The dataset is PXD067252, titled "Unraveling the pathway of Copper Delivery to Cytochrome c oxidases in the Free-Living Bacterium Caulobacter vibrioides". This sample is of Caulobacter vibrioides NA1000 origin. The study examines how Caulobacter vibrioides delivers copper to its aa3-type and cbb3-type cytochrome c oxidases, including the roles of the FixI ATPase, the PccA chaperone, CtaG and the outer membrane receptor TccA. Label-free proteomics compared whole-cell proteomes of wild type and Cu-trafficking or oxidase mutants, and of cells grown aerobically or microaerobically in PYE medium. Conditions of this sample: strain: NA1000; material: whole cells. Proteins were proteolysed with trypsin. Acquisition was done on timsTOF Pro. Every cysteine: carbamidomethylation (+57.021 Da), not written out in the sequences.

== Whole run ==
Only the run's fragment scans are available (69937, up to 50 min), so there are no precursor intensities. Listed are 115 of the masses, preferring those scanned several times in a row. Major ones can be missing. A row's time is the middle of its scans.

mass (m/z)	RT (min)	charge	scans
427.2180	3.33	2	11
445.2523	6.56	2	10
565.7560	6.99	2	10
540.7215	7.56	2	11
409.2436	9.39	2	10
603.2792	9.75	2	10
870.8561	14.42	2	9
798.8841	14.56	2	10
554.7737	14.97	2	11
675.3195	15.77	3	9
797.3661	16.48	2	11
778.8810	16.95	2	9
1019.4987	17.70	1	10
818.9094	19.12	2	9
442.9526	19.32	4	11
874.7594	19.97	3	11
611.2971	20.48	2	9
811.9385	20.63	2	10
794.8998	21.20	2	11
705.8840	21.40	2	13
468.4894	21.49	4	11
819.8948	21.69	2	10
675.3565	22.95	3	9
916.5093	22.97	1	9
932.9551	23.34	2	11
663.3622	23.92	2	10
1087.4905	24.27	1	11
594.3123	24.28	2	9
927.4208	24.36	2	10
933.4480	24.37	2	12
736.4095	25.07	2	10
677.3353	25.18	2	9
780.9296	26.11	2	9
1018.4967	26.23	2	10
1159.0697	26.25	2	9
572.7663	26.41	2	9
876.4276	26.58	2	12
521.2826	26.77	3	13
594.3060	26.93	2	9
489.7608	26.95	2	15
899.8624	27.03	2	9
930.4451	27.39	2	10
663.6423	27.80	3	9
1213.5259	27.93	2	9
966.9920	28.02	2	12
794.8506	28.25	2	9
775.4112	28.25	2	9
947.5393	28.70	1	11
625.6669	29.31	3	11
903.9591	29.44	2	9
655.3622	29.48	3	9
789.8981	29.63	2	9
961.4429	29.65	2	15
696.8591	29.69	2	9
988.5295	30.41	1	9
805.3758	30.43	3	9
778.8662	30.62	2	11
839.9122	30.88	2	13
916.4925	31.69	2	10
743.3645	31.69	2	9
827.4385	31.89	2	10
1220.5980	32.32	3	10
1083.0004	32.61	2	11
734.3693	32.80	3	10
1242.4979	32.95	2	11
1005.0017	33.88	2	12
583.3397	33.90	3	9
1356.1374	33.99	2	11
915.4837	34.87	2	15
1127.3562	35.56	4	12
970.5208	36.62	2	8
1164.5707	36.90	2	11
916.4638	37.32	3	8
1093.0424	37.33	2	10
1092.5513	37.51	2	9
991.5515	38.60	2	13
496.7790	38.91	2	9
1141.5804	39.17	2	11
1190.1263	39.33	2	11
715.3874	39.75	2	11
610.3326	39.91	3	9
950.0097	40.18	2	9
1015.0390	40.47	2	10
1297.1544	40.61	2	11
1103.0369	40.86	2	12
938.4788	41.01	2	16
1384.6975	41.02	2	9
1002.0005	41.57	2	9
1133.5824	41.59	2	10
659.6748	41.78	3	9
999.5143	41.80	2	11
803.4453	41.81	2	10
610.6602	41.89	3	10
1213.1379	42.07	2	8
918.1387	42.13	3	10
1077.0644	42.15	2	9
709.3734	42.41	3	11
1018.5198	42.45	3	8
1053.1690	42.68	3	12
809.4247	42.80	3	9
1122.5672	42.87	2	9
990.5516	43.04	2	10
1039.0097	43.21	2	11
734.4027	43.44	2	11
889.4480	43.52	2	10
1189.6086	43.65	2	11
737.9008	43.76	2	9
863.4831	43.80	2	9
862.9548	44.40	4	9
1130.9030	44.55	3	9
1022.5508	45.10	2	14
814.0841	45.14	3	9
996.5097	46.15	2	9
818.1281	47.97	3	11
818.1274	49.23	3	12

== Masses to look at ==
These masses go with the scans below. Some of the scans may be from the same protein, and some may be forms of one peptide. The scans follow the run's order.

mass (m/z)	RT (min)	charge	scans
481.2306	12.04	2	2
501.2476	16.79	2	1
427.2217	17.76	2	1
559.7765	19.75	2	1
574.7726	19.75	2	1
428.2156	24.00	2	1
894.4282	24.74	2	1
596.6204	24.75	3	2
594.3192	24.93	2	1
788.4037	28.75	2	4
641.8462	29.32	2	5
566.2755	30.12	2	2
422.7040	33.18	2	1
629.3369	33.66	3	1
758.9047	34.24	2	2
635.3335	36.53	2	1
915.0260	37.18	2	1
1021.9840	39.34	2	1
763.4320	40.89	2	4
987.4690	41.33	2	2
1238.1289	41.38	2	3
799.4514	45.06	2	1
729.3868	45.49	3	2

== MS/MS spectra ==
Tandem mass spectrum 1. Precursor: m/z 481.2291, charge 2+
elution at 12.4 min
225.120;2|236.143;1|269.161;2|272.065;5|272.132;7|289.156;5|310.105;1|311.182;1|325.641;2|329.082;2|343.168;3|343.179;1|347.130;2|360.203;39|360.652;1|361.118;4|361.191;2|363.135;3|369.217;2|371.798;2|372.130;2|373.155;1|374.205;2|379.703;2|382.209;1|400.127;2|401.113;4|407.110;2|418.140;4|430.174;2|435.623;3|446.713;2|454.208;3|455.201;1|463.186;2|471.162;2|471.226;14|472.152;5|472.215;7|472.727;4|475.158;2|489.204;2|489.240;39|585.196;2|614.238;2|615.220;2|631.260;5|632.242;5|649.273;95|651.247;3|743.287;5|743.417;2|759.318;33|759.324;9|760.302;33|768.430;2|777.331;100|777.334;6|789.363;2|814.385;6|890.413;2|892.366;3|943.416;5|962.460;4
Candidates, best first:
1. AIQCEANR (prob. 99%)
Source protein: Ribonuclease T2 (CCNA_00030, A0A0H3C3L9)
Fragment assignments: y3 (360.20), y4 (489.24), y5 (649.27), y6 (777.33), y7 (890.41), y2-17 (272.13), y3-17 (343.17), y4-18 (471.23), y4-17 (472.22), y5-18 (631.26), y5-17 (632.24), y6-18 (759.32), y6-17 (760.30), b4-18 (455.20), int. CEA (361.12), int. QCE-18 (400.13), int. QCE (418.14), int. CEAN (475.16)

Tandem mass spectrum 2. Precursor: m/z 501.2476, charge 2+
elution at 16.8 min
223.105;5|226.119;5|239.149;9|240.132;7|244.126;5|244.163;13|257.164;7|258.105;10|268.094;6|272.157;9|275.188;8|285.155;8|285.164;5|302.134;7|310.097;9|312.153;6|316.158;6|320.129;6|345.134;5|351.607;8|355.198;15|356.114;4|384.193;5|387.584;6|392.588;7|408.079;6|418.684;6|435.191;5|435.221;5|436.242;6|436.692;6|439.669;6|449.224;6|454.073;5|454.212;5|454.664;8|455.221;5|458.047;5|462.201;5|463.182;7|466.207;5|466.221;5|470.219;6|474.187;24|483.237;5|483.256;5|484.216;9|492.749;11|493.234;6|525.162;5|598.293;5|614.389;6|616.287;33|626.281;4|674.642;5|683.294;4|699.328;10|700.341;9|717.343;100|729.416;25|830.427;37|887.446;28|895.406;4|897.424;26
Candidates, best first:
1. NGLTDQEPK (prob. 99%)
Source protein: Signal peptide peptidase A (sppA, A0A0H3C8B4)
Fragment assignments: y2 (244.16), y5 (616.29), y6 (717.34), y7 (830.43), y8 (887.45), b3 (285.16), y3-18 (355.20), y4-18 (483.26), y5-18 (598.29), y6-18 (699.33), y8-18^2+ (435.22), a3 (257.16), int. QE (258.11)

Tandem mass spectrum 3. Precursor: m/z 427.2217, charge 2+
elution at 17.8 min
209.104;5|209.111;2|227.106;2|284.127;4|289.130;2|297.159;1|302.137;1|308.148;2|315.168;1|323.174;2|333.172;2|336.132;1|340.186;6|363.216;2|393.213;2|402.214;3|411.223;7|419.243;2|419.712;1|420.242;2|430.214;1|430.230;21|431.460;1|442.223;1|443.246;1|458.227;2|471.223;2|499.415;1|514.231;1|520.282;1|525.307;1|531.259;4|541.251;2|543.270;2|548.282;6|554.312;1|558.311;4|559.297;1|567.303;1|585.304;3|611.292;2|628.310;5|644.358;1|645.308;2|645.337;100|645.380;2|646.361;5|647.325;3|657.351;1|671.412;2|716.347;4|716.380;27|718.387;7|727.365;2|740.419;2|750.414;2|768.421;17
Candidates, best first:
1. HAPELMR (prob. 90%)
Source protein: UDP-N-acetylglucosamine 1-carboxyvinyltransferase (murA, B8GZB1)
Fragment assignments: y3 (419.24), y5 (645.34), y5^2+ (323.17), y6 (716.38), b2 (209.10), b5 (548.28), y2-17 (289.13), y3-17 (402.21), y4-17 (531.26), y5-17 (628.31), int. PEL (340.19), int. APEL (411.22)

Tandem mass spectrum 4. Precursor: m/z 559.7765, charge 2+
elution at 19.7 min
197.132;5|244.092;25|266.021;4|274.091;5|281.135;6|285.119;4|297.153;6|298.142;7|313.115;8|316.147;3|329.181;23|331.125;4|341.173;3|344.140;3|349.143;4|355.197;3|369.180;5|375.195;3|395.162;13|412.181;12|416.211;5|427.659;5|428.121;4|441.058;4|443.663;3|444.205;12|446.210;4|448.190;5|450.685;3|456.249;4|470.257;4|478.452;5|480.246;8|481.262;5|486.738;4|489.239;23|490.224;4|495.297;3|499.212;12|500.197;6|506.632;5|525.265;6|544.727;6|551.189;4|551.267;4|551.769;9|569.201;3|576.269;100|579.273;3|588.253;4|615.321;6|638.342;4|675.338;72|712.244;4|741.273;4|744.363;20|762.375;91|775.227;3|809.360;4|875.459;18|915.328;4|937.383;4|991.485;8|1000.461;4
Candidates, best first:
1. GADISVSGGEAR (prob. 99%)
Source protein: UDP-N-acetylglucosamine 1-carboxyvinyltransferase (murA, B8GZB1)
Fragment assignments: y3 (375.20), y5 (489.24), y6 (576.27), y7 (675.34), y8 (762.38), y9 (875.46), b3 (244.09), b5 (444.21), b9 (744.36), y10-18^2+ (486.74), b6-18 (525.27), a5 (416.21), precursor-17^2+ (551.27), int. DIS (316.15), int. SGGE (331.13)

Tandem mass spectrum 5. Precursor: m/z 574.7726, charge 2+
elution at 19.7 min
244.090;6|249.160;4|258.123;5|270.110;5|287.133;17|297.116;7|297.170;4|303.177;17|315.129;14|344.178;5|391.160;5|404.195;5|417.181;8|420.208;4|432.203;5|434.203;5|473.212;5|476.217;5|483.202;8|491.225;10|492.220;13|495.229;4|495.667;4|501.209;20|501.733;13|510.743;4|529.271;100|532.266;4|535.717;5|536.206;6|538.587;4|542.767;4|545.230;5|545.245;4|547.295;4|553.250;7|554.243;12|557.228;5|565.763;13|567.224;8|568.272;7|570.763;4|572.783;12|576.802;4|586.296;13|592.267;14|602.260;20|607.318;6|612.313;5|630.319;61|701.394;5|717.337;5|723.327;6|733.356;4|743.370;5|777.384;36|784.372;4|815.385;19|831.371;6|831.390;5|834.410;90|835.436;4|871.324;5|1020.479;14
Candidates, best first:
1. GAGEGFTPEQR (prob. 99%)
Source protein: Signal peptide peptidase A (sppA, A0A0H3C8B4)
Fragment assignments: y2 (303.18), y4 (529.27), y5 (630.32), y6 (777.38), y7 (834.41), y9 (1020.48), y9^2+ (510.74), b4 (315.13), y5-18 (612.31), y9-18^2+ (501.73), b4-18 (297.12), b6-18 (501.21), b7-18 (602.26), a4 (287.13), precursor-18^2+ (565.76), int. GEG (244.09), int. GEGF (391.16)

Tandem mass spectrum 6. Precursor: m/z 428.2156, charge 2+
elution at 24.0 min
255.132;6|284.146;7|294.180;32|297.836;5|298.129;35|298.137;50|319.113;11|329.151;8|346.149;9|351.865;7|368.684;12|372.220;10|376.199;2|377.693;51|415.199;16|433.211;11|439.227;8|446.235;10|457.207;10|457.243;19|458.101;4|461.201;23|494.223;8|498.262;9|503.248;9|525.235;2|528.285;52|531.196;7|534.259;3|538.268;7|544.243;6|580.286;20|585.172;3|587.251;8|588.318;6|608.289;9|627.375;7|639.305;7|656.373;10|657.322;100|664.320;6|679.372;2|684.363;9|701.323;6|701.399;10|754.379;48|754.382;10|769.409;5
Candidates, best first:
1. TPEAYFK (prob. 99%)
Source protein: Ribonuclease T2 (CCNA_00030, A0A0H3C3L9)
Fragment assignments: y2 (294.18), y3 (457.24), y4 (528.29), y5 (657.32), y6 (754.38), y6^2+ (377.69), y5-18 (639.31), y6-18^2+ (368.68), b5-18 (544.24), int. PEA (298.14), int. PEAY (461.20)

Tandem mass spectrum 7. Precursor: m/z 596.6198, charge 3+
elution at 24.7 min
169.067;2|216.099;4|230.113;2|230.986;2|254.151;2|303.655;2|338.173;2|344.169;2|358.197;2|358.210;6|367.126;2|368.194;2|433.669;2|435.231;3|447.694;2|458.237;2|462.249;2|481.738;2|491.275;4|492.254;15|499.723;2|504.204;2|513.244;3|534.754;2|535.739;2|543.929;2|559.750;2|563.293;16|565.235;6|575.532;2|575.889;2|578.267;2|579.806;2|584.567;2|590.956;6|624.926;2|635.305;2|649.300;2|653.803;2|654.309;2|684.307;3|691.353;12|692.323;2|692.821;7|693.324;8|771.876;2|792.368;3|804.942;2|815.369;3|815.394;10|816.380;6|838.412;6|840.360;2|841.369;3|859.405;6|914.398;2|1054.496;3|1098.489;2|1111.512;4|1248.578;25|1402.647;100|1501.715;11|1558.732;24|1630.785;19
Candidates, best first:
1. ASAGVPGHGSEFQAGPYR (prob. 99%)
Source protein: Type-5 uracil-DNA glycosylase (CCNA_01618, A0A0H3C7W0)
Fragment assignments: y3 (435.23), y4 (492.25), y5 (563.29), y6 (691.35), y7 (838.41), y9 (1054.50), y10 (1111.51), y11 (1248.58), y13 (1402.65), y14 (1501.72), y15 (1558.73), y16^2+ (815.39), y16^3+ (543.93), b3 (230.11), y13-18^2+ (692.82), y13-17^2+ (693.32), b5-18 (368.19), int. SAG (216.10), int. GVP (254.15), int. PGHGSE (565.24)

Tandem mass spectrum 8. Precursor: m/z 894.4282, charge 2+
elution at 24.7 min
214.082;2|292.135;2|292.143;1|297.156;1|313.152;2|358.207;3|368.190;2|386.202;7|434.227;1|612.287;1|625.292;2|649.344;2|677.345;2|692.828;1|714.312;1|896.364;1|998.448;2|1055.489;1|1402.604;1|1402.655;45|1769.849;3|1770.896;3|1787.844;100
Candidates, best first:
1. ASAGVPGHGSEFQAGPYR (prob. 60%)
Source protein: Type-5 uracil-DNA glycosylase (CCNA_01618, A0A0H3C7W0), if the peptide is right
Fragment assignments: y13 (1402.66), b5 (386.20), b8 (677.35), y13-18^2+ (692.83), b5-18 (368.19), a5 (358.21), a8 (649.34), precursor (1787.84)

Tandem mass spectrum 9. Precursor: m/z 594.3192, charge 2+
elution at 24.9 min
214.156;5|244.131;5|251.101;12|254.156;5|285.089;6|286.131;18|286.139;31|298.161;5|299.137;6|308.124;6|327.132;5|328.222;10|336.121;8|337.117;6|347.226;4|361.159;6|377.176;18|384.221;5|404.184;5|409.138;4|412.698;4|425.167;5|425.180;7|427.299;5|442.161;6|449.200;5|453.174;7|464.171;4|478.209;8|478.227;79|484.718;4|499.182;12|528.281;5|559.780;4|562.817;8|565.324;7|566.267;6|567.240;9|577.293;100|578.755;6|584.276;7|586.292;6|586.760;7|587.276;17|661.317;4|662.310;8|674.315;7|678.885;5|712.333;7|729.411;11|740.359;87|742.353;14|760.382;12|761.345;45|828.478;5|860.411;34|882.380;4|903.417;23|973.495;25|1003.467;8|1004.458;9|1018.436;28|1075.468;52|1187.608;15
Candidates, best first:
1. TILVSSGEPER (prob. 99%)
Source protein: Acylamino-acid-releasing enzyme (CCNA_03355, A0A0H3CC42)
Fragment assignments: y5 (587.28), y6 (674.32), y7 (761.35), y8 (860.41), y9 (973.50), b3 (328.22), b4 (427.30)

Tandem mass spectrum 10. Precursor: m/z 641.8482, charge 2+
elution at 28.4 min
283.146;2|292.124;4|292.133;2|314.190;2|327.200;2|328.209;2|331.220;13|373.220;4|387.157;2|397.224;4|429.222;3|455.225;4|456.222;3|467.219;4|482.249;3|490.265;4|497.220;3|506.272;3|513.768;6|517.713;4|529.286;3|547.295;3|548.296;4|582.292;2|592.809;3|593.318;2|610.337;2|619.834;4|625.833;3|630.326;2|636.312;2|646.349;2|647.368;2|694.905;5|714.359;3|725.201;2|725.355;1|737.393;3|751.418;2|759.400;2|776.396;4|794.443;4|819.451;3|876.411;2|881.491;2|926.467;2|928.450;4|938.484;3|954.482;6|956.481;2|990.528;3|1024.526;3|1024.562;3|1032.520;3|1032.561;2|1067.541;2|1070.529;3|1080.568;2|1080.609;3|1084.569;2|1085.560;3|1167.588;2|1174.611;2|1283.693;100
Candidates, best first:
1. VVGAYFVTDRR (prob. 99%)
Source protein: Acylamino-acid-releasing enzyme (CCNA_03355, A0A0H3CC42)
Fragment assignments: y2 (331.22), y4 (547.30), y6^2+ (397.22), y7 (956.48), y9 (1084.57), b4 (327.20), b5 (490.27), y2-17 (314.19), y3-17 (429.22), y4-18 (529.29), y6-17 (776.40), y7-18 (938.48), y9-17 (1067.54), b8-18 (819.45)

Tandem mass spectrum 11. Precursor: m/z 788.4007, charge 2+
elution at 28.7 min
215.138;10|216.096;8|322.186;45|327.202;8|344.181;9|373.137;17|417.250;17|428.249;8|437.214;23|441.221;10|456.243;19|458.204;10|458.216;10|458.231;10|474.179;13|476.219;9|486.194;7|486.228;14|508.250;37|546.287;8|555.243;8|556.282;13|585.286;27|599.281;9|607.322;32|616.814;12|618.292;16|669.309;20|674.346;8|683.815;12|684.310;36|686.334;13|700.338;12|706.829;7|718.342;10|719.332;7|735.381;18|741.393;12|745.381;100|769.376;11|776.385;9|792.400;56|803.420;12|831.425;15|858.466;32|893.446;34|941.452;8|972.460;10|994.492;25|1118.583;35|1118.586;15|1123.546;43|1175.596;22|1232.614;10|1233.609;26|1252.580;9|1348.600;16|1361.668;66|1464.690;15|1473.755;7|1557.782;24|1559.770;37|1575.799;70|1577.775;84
Candidates, best first:
1. TLEGGPYIAQEAQAK (prob. 99%)
Source protein: Signal peptide peptidase A (sppA, A0A0H3C8B4)
Fragment assignments: y4 (417.25), y5 (546.29), y6 (674.35), y7 (745.38), y8 (858.47), y10 (1118.58), y11 (1175.60), y12 (1232.61), y12^2+ (616.81), y13 (1361.67), b2 (215.14), b3 (344.18), b7 (718.34), b8 (831.43), b7-18 (700.34), precursor (1575.80)

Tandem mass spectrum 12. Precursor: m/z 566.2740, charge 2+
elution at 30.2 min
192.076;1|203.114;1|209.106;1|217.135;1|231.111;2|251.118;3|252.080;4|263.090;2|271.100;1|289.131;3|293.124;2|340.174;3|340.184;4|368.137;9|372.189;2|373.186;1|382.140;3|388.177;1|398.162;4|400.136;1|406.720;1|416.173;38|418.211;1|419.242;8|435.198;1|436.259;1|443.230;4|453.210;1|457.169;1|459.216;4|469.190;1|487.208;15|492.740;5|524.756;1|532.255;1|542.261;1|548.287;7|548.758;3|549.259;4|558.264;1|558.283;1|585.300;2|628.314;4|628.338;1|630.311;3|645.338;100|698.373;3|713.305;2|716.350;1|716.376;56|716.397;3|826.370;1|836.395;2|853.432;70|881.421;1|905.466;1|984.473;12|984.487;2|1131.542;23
Against scan 3, the neutral mass is about 278.10 Da heavier. The peaks in common include that scan's y3, y5 and y6. Shifted by that mass: scan 3's b2 to 487.21 (b4 here).
Candidates, best first:
1. FMHAPELMR (prob. 99%)
Source protein: UDP-N-acetylglucosamine 1-carboxyvinyltransferase (murA, B8GZB1)
Fragment assignments: y3 (419.24), y4 (548.29), y5 (645.34), y6 (716.38), y7 (853.43), y8 (984.47), y8^2+ (492.74), b3 (416.17), b4 (487.21), b6 (713.31), y2-17 (289.13), y5-17 (628.31), y7-18^2+ (418.21), b3-18 (398.16), a2 (251.12), a3 (388.18), a4 (459.22), precursor (1131.54), int. PEL (340.18), int. HAPE (435.20)

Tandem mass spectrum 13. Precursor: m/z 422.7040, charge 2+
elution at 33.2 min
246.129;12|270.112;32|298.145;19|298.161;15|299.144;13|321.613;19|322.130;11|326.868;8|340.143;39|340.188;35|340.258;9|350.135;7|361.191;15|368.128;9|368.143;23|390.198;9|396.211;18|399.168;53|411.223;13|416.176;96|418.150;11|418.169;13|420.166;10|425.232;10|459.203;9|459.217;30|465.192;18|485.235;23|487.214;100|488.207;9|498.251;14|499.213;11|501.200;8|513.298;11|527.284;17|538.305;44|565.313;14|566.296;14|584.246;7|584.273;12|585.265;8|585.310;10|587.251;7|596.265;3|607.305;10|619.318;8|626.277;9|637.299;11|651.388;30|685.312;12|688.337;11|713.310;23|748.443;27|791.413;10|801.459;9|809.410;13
Compared with scan 12, this peptide measures about 287.14 Da lighter. The peaks in common include scan 12's b3, b4 and b6. Shifted by that mass: scan 12's y7 to 566.30 (y5 here).
Candidates, best first:
1. FMHAPEL (prob. 95%)
Source protein: UDP-N-acetylglucosamine 1-carboxyvinyltransferase (murA, B8GZB1)
Fragment assignments: y5 (566.30), b3 (416.18), b4 (487.21), b5 (584.27), b6 (713.31), y3-18 (340.19), y4-18 (411.22), a4 (459.22), a6 (685.31), int. MHA (340.14)

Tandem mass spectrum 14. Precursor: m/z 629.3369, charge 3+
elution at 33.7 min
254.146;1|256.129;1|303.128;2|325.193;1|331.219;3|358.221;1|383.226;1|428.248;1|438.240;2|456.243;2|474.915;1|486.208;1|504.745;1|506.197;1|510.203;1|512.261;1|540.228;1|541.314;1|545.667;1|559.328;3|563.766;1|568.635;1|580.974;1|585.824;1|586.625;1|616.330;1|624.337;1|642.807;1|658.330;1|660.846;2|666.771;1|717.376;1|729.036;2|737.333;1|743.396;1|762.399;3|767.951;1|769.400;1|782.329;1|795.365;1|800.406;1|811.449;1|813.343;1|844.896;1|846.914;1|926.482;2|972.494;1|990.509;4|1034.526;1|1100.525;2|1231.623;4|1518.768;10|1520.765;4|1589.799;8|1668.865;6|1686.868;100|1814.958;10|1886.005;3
Candidates, best first:
1. AKPASLSIELDSDLDRR (prob. 90%)
Source protein: Orphan antitoxin ParD2 (parD2, Q9A9D4)
Fragment assignments: y2 (331.22), y4 (559.33), y10 (1231.62), y13 (1518.77), y14 (1589.80), y15 (1686.87), y16 (1814.96), y4-18 (541.31), y9-18 (1100.53), y15-18 (1668.87), int. PAS (256.13), int. PASLS (456.24)

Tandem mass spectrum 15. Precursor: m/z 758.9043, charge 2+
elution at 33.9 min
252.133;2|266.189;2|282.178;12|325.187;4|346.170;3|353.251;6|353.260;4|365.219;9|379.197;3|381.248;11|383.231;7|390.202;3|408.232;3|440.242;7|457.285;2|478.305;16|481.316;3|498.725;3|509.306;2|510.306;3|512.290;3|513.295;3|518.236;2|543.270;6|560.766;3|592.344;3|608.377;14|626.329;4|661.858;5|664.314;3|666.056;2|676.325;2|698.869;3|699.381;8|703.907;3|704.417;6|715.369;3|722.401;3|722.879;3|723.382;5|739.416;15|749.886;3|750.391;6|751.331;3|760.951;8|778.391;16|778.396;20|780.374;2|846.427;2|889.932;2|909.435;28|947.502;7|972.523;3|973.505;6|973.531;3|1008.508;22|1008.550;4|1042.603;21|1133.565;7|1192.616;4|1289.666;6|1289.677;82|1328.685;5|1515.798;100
Candidates, best first:
1. NLPAIVMPHGGPSAR (prob. 90%)
Source protein: Acylamino-acid-releasing enzyme (CCNA_03355, A0A0H3CC42)
Fragment assignments: y8 (778.40), y9 (909.44), y10 (1008.51), y12 (1192.62), y13 (1289.68), b3 (325.19), b5 (509.31), b6 (608.38), b7 (739.42), b9 (973.53), y7-17 (664.31), b4-17 (379.20), a5 (481.32), precursor-17^2+ (750.39), int. LPA (282.18), int. PAIV (381.25), int. PAIVM (512.29)

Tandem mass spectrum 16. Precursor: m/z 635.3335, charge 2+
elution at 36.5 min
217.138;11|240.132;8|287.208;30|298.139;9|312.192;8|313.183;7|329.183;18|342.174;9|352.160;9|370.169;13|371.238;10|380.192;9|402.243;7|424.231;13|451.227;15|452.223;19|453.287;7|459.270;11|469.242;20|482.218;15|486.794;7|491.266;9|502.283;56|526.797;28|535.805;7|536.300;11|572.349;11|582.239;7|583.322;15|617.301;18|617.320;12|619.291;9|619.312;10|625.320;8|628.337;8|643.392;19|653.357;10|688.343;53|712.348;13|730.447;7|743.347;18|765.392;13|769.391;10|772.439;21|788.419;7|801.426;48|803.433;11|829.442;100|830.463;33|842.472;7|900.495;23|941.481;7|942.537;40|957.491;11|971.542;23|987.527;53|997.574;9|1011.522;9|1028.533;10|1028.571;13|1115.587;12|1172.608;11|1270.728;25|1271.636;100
Candidates, best first:
1. PGGASVLADMPVR (prob. 99%)
Source protein: Signal peptide peptidase A (sppA, A0A0H3C8B4)
Fragment assignments: y3 (371.24), y4 (502.28), y5 (617.30), y6 (688.34), y7 (801.43), y8 (900.50), y9 (987.53), y11 (1115.59), y12 (1172.61), b5 (370.17), b6 (469.24), b8 (653.36), b5-18 (352.16), b6-18 (451.23), a5 (342.17)

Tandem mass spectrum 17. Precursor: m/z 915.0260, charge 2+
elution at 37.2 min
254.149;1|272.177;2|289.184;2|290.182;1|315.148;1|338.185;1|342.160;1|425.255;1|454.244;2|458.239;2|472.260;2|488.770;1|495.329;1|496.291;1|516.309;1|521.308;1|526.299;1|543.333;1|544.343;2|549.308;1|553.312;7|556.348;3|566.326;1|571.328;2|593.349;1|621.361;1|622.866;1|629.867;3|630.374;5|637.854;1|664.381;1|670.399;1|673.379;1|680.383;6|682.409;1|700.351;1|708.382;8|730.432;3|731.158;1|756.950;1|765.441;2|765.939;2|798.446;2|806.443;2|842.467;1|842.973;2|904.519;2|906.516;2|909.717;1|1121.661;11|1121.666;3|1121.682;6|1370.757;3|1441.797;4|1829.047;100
Candidates, best first:
1. IWATVHPLLQNPAVAAK (prob. 99%)
Source protein: Alkanesulfonate monooxygenase (CCNA_01227, A0A0H3C8Y1)
Fragment assignments: y3 (289.18), y6 (556.35), y7 (670.40), y8 (798.45), y11 (1121.67), y12^2+ (629.87), y15^2+ (765.44), b4 (472.26), b5 (571.33), b6 (708.38), b9^2+ (516.31), b12 (1370.76), b13 (1441.80), b15^2+ (806.44), y12-17^2+ (621.36), b4-18 (454.24), b5-18 (553.31), a2 (272.18), a6 (680.38), precursor-17^2+ (906.52), precursor (1829.05), int. TVH (338.19), int. WATV (458.24), int. PLLQN (566.33), y15^2+ M+1 (765.94)

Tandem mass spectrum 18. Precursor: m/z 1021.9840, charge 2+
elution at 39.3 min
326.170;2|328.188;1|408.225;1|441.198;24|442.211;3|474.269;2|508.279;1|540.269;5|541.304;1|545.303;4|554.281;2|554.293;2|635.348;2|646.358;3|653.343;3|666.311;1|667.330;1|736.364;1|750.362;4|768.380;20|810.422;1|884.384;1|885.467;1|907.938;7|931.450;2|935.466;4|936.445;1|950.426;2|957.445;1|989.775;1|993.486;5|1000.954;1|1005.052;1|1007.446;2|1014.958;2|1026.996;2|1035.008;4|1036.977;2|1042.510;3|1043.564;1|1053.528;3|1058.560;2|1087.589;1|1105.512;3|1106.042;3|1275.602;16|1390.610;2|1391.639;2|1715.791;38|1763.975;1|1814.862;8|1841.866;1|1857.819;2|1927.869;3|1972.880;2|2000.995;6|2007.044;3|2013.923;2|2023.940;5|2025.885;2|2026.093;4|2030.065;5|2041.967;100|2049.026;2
Candidates, best first:
1. LDVPDLDPGADGTMTAGEIR (prob. 99%)
Source protein: Ribonuclease T2 (CCNA_00030, A0A0H3C3L9)
Fragment assignments: y4 (474.27), y5 (545.30), y6 (646.36), y9 (935.47), y13 (1275.60), y14 (1390.61), y17 (1715.79), y18 (1814.86), y18^2+ (907.94), b3 (328.19), b5 (540.27), b6 (653.34), b7 (768.38), b10 (993.49), b6-18 (635.35), b7-18 (750.36), int. PDL (326.17), int. PDLD (441.20)

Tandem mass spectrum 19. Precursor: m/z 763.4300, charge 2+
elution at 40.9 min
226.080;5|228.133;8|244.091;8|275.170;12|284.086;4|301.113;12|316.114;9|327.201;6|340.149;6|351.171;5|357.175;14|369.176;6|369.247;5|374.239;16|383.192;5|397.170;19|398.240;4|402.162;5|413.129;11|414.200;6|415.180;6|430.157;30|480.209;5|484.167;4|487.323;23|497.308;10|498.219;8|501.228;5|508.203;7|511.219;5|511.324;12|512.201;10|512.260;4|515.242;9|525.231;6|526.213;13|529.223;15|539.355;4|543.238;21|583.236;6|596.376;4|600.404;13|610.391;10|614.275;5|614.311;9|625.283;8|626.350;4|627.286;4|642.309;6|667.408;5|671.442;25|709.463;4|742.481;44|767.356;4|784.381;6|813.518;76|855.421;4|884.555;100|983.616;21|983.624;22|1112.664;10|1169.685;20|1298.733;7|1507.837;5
Candidates, best first:
1. INEGEVAAAALLVGAK (prob. 99%)
Source protein: Surface protein (CCNA_00134, A0A0H3C2U8)
Fragment assignments: y3 (275.17), y4 (374.24), y5 (487.32), y6 (600.40), y7 (671.44), y8 (742.48), y9 (813.52), y10 (884.56), y11 (983.62), y12 (1112.66), y13 (1169.69), y14 (1298.73), b2 (228.13), b3 (357.18), b4 (414.20), b5 (543.24), b6 (642.31), b8 (784.38), b9 (855.42), b3-17 (340.15), b4-17 (397.17), b5-18 (525.23), b5-17 (526.21), b6-17 (625.28), b8-17 (767.36), a5 (515.24), a6 (614.31), int. NE-18 (226.08), int. NE (244.09), int. NEG (301.11), int. EGE (316.11), int. AAAL (327.20), int. AALL (369.25), int. EGEV (415.18), int. NEGE (430.16)

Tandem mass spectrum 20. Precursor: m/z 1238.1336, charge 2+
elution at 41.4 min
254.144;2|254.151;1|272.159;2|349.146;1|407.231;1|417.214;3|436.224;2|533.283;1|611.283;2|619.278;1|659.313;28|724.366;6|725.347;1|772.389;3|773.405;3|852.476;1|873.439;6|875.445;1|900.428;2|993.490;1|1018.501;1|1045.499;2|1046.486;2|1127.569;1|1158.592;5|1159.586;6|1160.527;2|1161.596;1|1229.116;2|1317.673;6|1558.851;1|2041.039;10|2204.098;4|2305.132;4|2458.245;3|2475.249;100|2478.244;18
Candidates, best first:
1. AVTYPAADGAQIPAYLTLPAGSDGR (prob. 90%)
Source protein: Acylamino-acid-releasing enzyme (CCNA_03355, A0A0H3CC42)
Fragment assignments: y7 (659.31), y8 (772.39), y9 (873.44), y13 (1317.67), y15 (1558.85), y21 (2041.04), y22 (2204.10), y23 (2305.13), b3 (272.16), b11 (1045.50), b12 (1158.59), b3-18 (254.15), b4-18 (417.21), precursor-18^2+ (1229.12), precursor (2475.25), b12 M+1 (1159.59)

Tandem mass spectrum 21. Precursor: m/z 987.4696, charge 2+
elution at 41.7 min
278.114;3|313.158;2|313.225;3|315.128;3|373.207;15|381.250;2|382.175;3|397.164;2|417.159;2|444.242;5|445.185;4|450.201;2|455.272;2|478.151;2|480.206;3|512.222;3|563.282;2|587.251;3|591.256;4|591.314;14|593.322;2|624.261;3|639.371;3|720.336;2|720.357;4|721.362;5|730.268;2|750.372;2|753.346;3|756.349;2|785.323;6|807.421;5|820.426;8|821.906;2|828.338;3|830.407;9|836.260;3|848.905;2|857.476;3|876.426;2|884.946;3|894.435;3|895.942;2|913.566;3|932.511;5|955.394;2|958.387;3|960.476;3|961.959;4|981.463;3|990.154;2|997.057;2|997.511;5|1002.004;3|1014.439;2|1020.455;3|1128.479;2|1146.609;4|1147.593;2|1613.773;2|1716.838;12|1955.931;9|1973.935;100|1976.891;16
Candidates, best first:
1. GEAGPDSDVDVLVEFAPEK (prob. 99%)
Source protein: Nucleotidyltransferase (CCNA_03176, A0A0H3CCG7)
Fragment assignments: y3 (373.21), y4 (444.24), y5 (591.31), y6 (720.36), y8 (932.51), y10 (1146.61), y15^2+ (830.41), y16 (1716.84), y17^2+ (894.44), b4 (315.13), b9 (828.34), y15-17^2+ (821.91), precursor (1973.94), int. DSDV (417.16)

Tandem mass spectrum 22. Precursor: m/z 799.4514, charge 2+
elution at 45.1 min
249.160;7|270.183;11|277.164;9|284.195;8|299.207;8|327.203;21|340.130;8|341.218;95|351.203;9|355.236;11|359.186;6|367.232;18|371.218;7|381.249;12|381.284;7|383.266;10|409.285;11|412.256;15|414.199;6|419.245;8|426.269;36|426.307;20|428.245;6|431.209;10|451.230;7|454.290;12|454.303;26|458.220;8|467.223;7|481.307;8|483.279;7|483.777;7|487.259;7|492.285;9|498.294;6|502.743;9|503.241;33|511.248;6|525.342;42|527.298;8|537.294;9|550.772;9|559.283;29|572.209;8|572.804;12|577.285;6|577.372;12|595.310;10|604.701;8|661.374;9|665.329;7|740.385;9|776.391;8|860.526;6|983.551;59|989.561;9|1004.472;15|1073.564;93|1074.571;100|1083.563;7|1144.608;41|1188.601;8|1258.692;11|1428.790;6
Candidates, best first:
1. AVVAIAPVTDLEMLR (prob. 99%)
Source protein: Acylamino-acid-releasing enzyme (CCNA_03355, A0A0H3CC42)
Fragment assignments: y3 (419.25), y5 (661.37), y6 (776.39), y9 (1073.56), y9^2+ (537.29), y10 (1144.61), y10^2+ (572.80), b3 (270.18), b4 (341.22), b5 (454.30), b6 (525.34), a5 (426.31), int. VAIA (355.24), int. IAPV (381.25), int. VVAI (383.27), int. LEML (487.26), y9 M+1 (1074.57)

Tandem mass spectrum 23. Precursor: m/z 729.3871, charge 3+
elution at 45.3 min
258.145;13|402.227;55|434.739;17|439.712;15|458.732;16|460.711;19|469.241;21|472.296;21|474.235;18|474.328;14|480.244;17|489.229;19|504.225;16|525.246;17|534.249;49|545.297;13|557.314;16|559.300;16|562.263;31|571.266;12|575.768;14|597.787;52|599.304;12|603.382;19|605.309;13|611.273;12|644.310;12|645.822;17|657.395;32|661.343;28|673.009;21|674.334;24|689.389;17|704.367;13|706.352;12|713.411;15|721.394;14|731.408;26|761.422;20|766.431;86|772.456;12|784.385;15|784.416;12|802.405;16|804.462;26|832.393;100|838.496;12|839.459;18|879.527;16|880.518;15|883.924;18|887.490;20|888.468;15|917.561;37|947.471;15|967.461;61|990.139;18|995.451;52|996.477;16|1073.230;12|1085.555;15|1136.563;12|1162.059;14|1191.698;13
Candidates, best first:
1. TGRPFTGDYAGALLYETLIK (prob. 90%)
Source protein: Type-5 uracil-DNA glycosylase (CCNA_01618, A0A0H3C7W0)
Fragment assignments: y4 (474.33), y5 (603.38), y6 (766.43), y7 (879.53), y11 (1191.70), b5 (559.30), b8 (832.39), b9 (995.45), b11^2+ (562.26), b12^2+ (597.79), b9-18^2+ (489.23), b10-17^2+ (525.25), b13-17^2+ (645.82), a9 (967.46)

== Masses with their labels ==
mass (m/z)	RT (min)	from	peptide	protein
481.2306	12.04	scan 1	AIQCEANR	Ribonuclease T2 (A0A0H3C3L9)
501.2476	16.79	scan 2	NGLTDQEPK	sppA
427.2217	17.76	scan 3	HAPELMR	murA
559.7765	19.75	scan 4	GADISVSGGEAR	murA
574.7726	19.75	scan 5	GAGEGFTPEQR	sppA
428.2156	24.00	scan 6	TPEAYFK	Ribonuclease T2 (A0A0H3C3L9)
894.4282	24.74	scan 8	ASAGVPGHGSEFQAGPYR (uncertain)	Type-5 uracil-DNA glycosylase (A0A0H3C7W0), if the peptide is right
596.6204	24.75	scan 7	ASAGVPGHGSEFQAGPYR	Type-5 uracil-DNA glycosylase (A0A0H3C7W0)
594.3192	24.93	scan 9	TILVSSGEPER	Acylamino-acid-releasing enzyme (A0A0H3CC42)
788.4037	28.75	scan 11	TLEGGPYIAQEAQAK	sppA
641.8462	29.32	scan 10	VVGAYFVTDRR	Acylamino-acid-releasing enzyme (A0A0H3CC42)
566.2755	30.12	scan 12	FMHAPELMR	murA
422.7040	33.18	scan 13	FMHAPEL	murA
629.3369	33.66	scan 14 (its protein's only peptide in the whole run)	AKPASLSIELDSDLDRR	parD2 (rests on one peptide)
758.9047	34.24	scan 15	NLPAIVMPHGGPSAR	Acylamino-acid-releasing enzyme (A0A0H3CC42)
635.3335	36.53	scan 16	PGGASVLADMPVR	sppA
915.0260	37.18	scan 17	IWATVHPLLQNPAVAAK	Alkanesulfonate monooxygenase (A0A0H3C8Y1)
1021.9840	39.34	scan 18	LDVPDLDPGADGTMTAGEIR	Ribonuclease T2 (A0A0H3C3L9)
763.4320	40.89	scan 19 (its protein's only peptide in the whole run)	INEGEVAAAALLVGAK	Surface protein (A0A0H3C2U8) (rests on one peptide)
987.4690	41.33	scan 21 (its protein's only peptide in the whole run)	GEAGPDSDVDVLVEFAPEK	Nucleotidyltransferase (A0A0H3CCG7) (rests on one peptide)
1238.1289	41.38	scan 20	AVTYPAADGAQIPAYLTLPAGSDGR	Acylamino-acid-releasing enzyme (A0A0H3CC42)
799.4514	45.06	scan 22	AVVAIAPVTDLEMLR	Acylamino-acid-releasing enzyme (A0A0H3CC42)
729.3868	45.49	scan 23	TGRPFTGDYAGALLYETLIK	Type-5 uracil-DNA glycosylase (A0A0H3C7W0)

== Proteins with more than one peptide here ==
- Scans 1, 6 and 18: 3 peptides of Ribonuclease T2 (CCNA_00030, A0A0H3C3L9). These scans cover residues 81-88, 147-153 and 162-181 of its 244 residues.
- Scans 2, 5, 11 and 16: 4 peptides of Signal peptide peptidase A (sppA, A0A0H3C8B4). These scans cover residues 51-59, 237-251, 443-453 and 582-594 of its 594 residues.
- Scans 3, 4, 12 and 13: 4 peptides of UDP-N-acetylglucosamine 1-carboxyvinyltransferase (murA, B8GZB1). These scans cover residues 337-345 and 347-358 of its 429 residues.
- Scans 7 and 23: 2 peptides of Type-5 uracil-DNA glycosylase (CCNA_01618, A0A0H3C7W0). These scans cover residues 72-91 and 171-188 of its 225 residues. Scan 8 may belong here too.
- Scans 9, 10, 15, 20 and 22: 5 peptides of Acylamino-acid-releasing enzyme (CCNA_03355, A0A0H3CC42). These scans cover residues 76-86, 322-332, 412-451 and 544-558 of its 661 residues.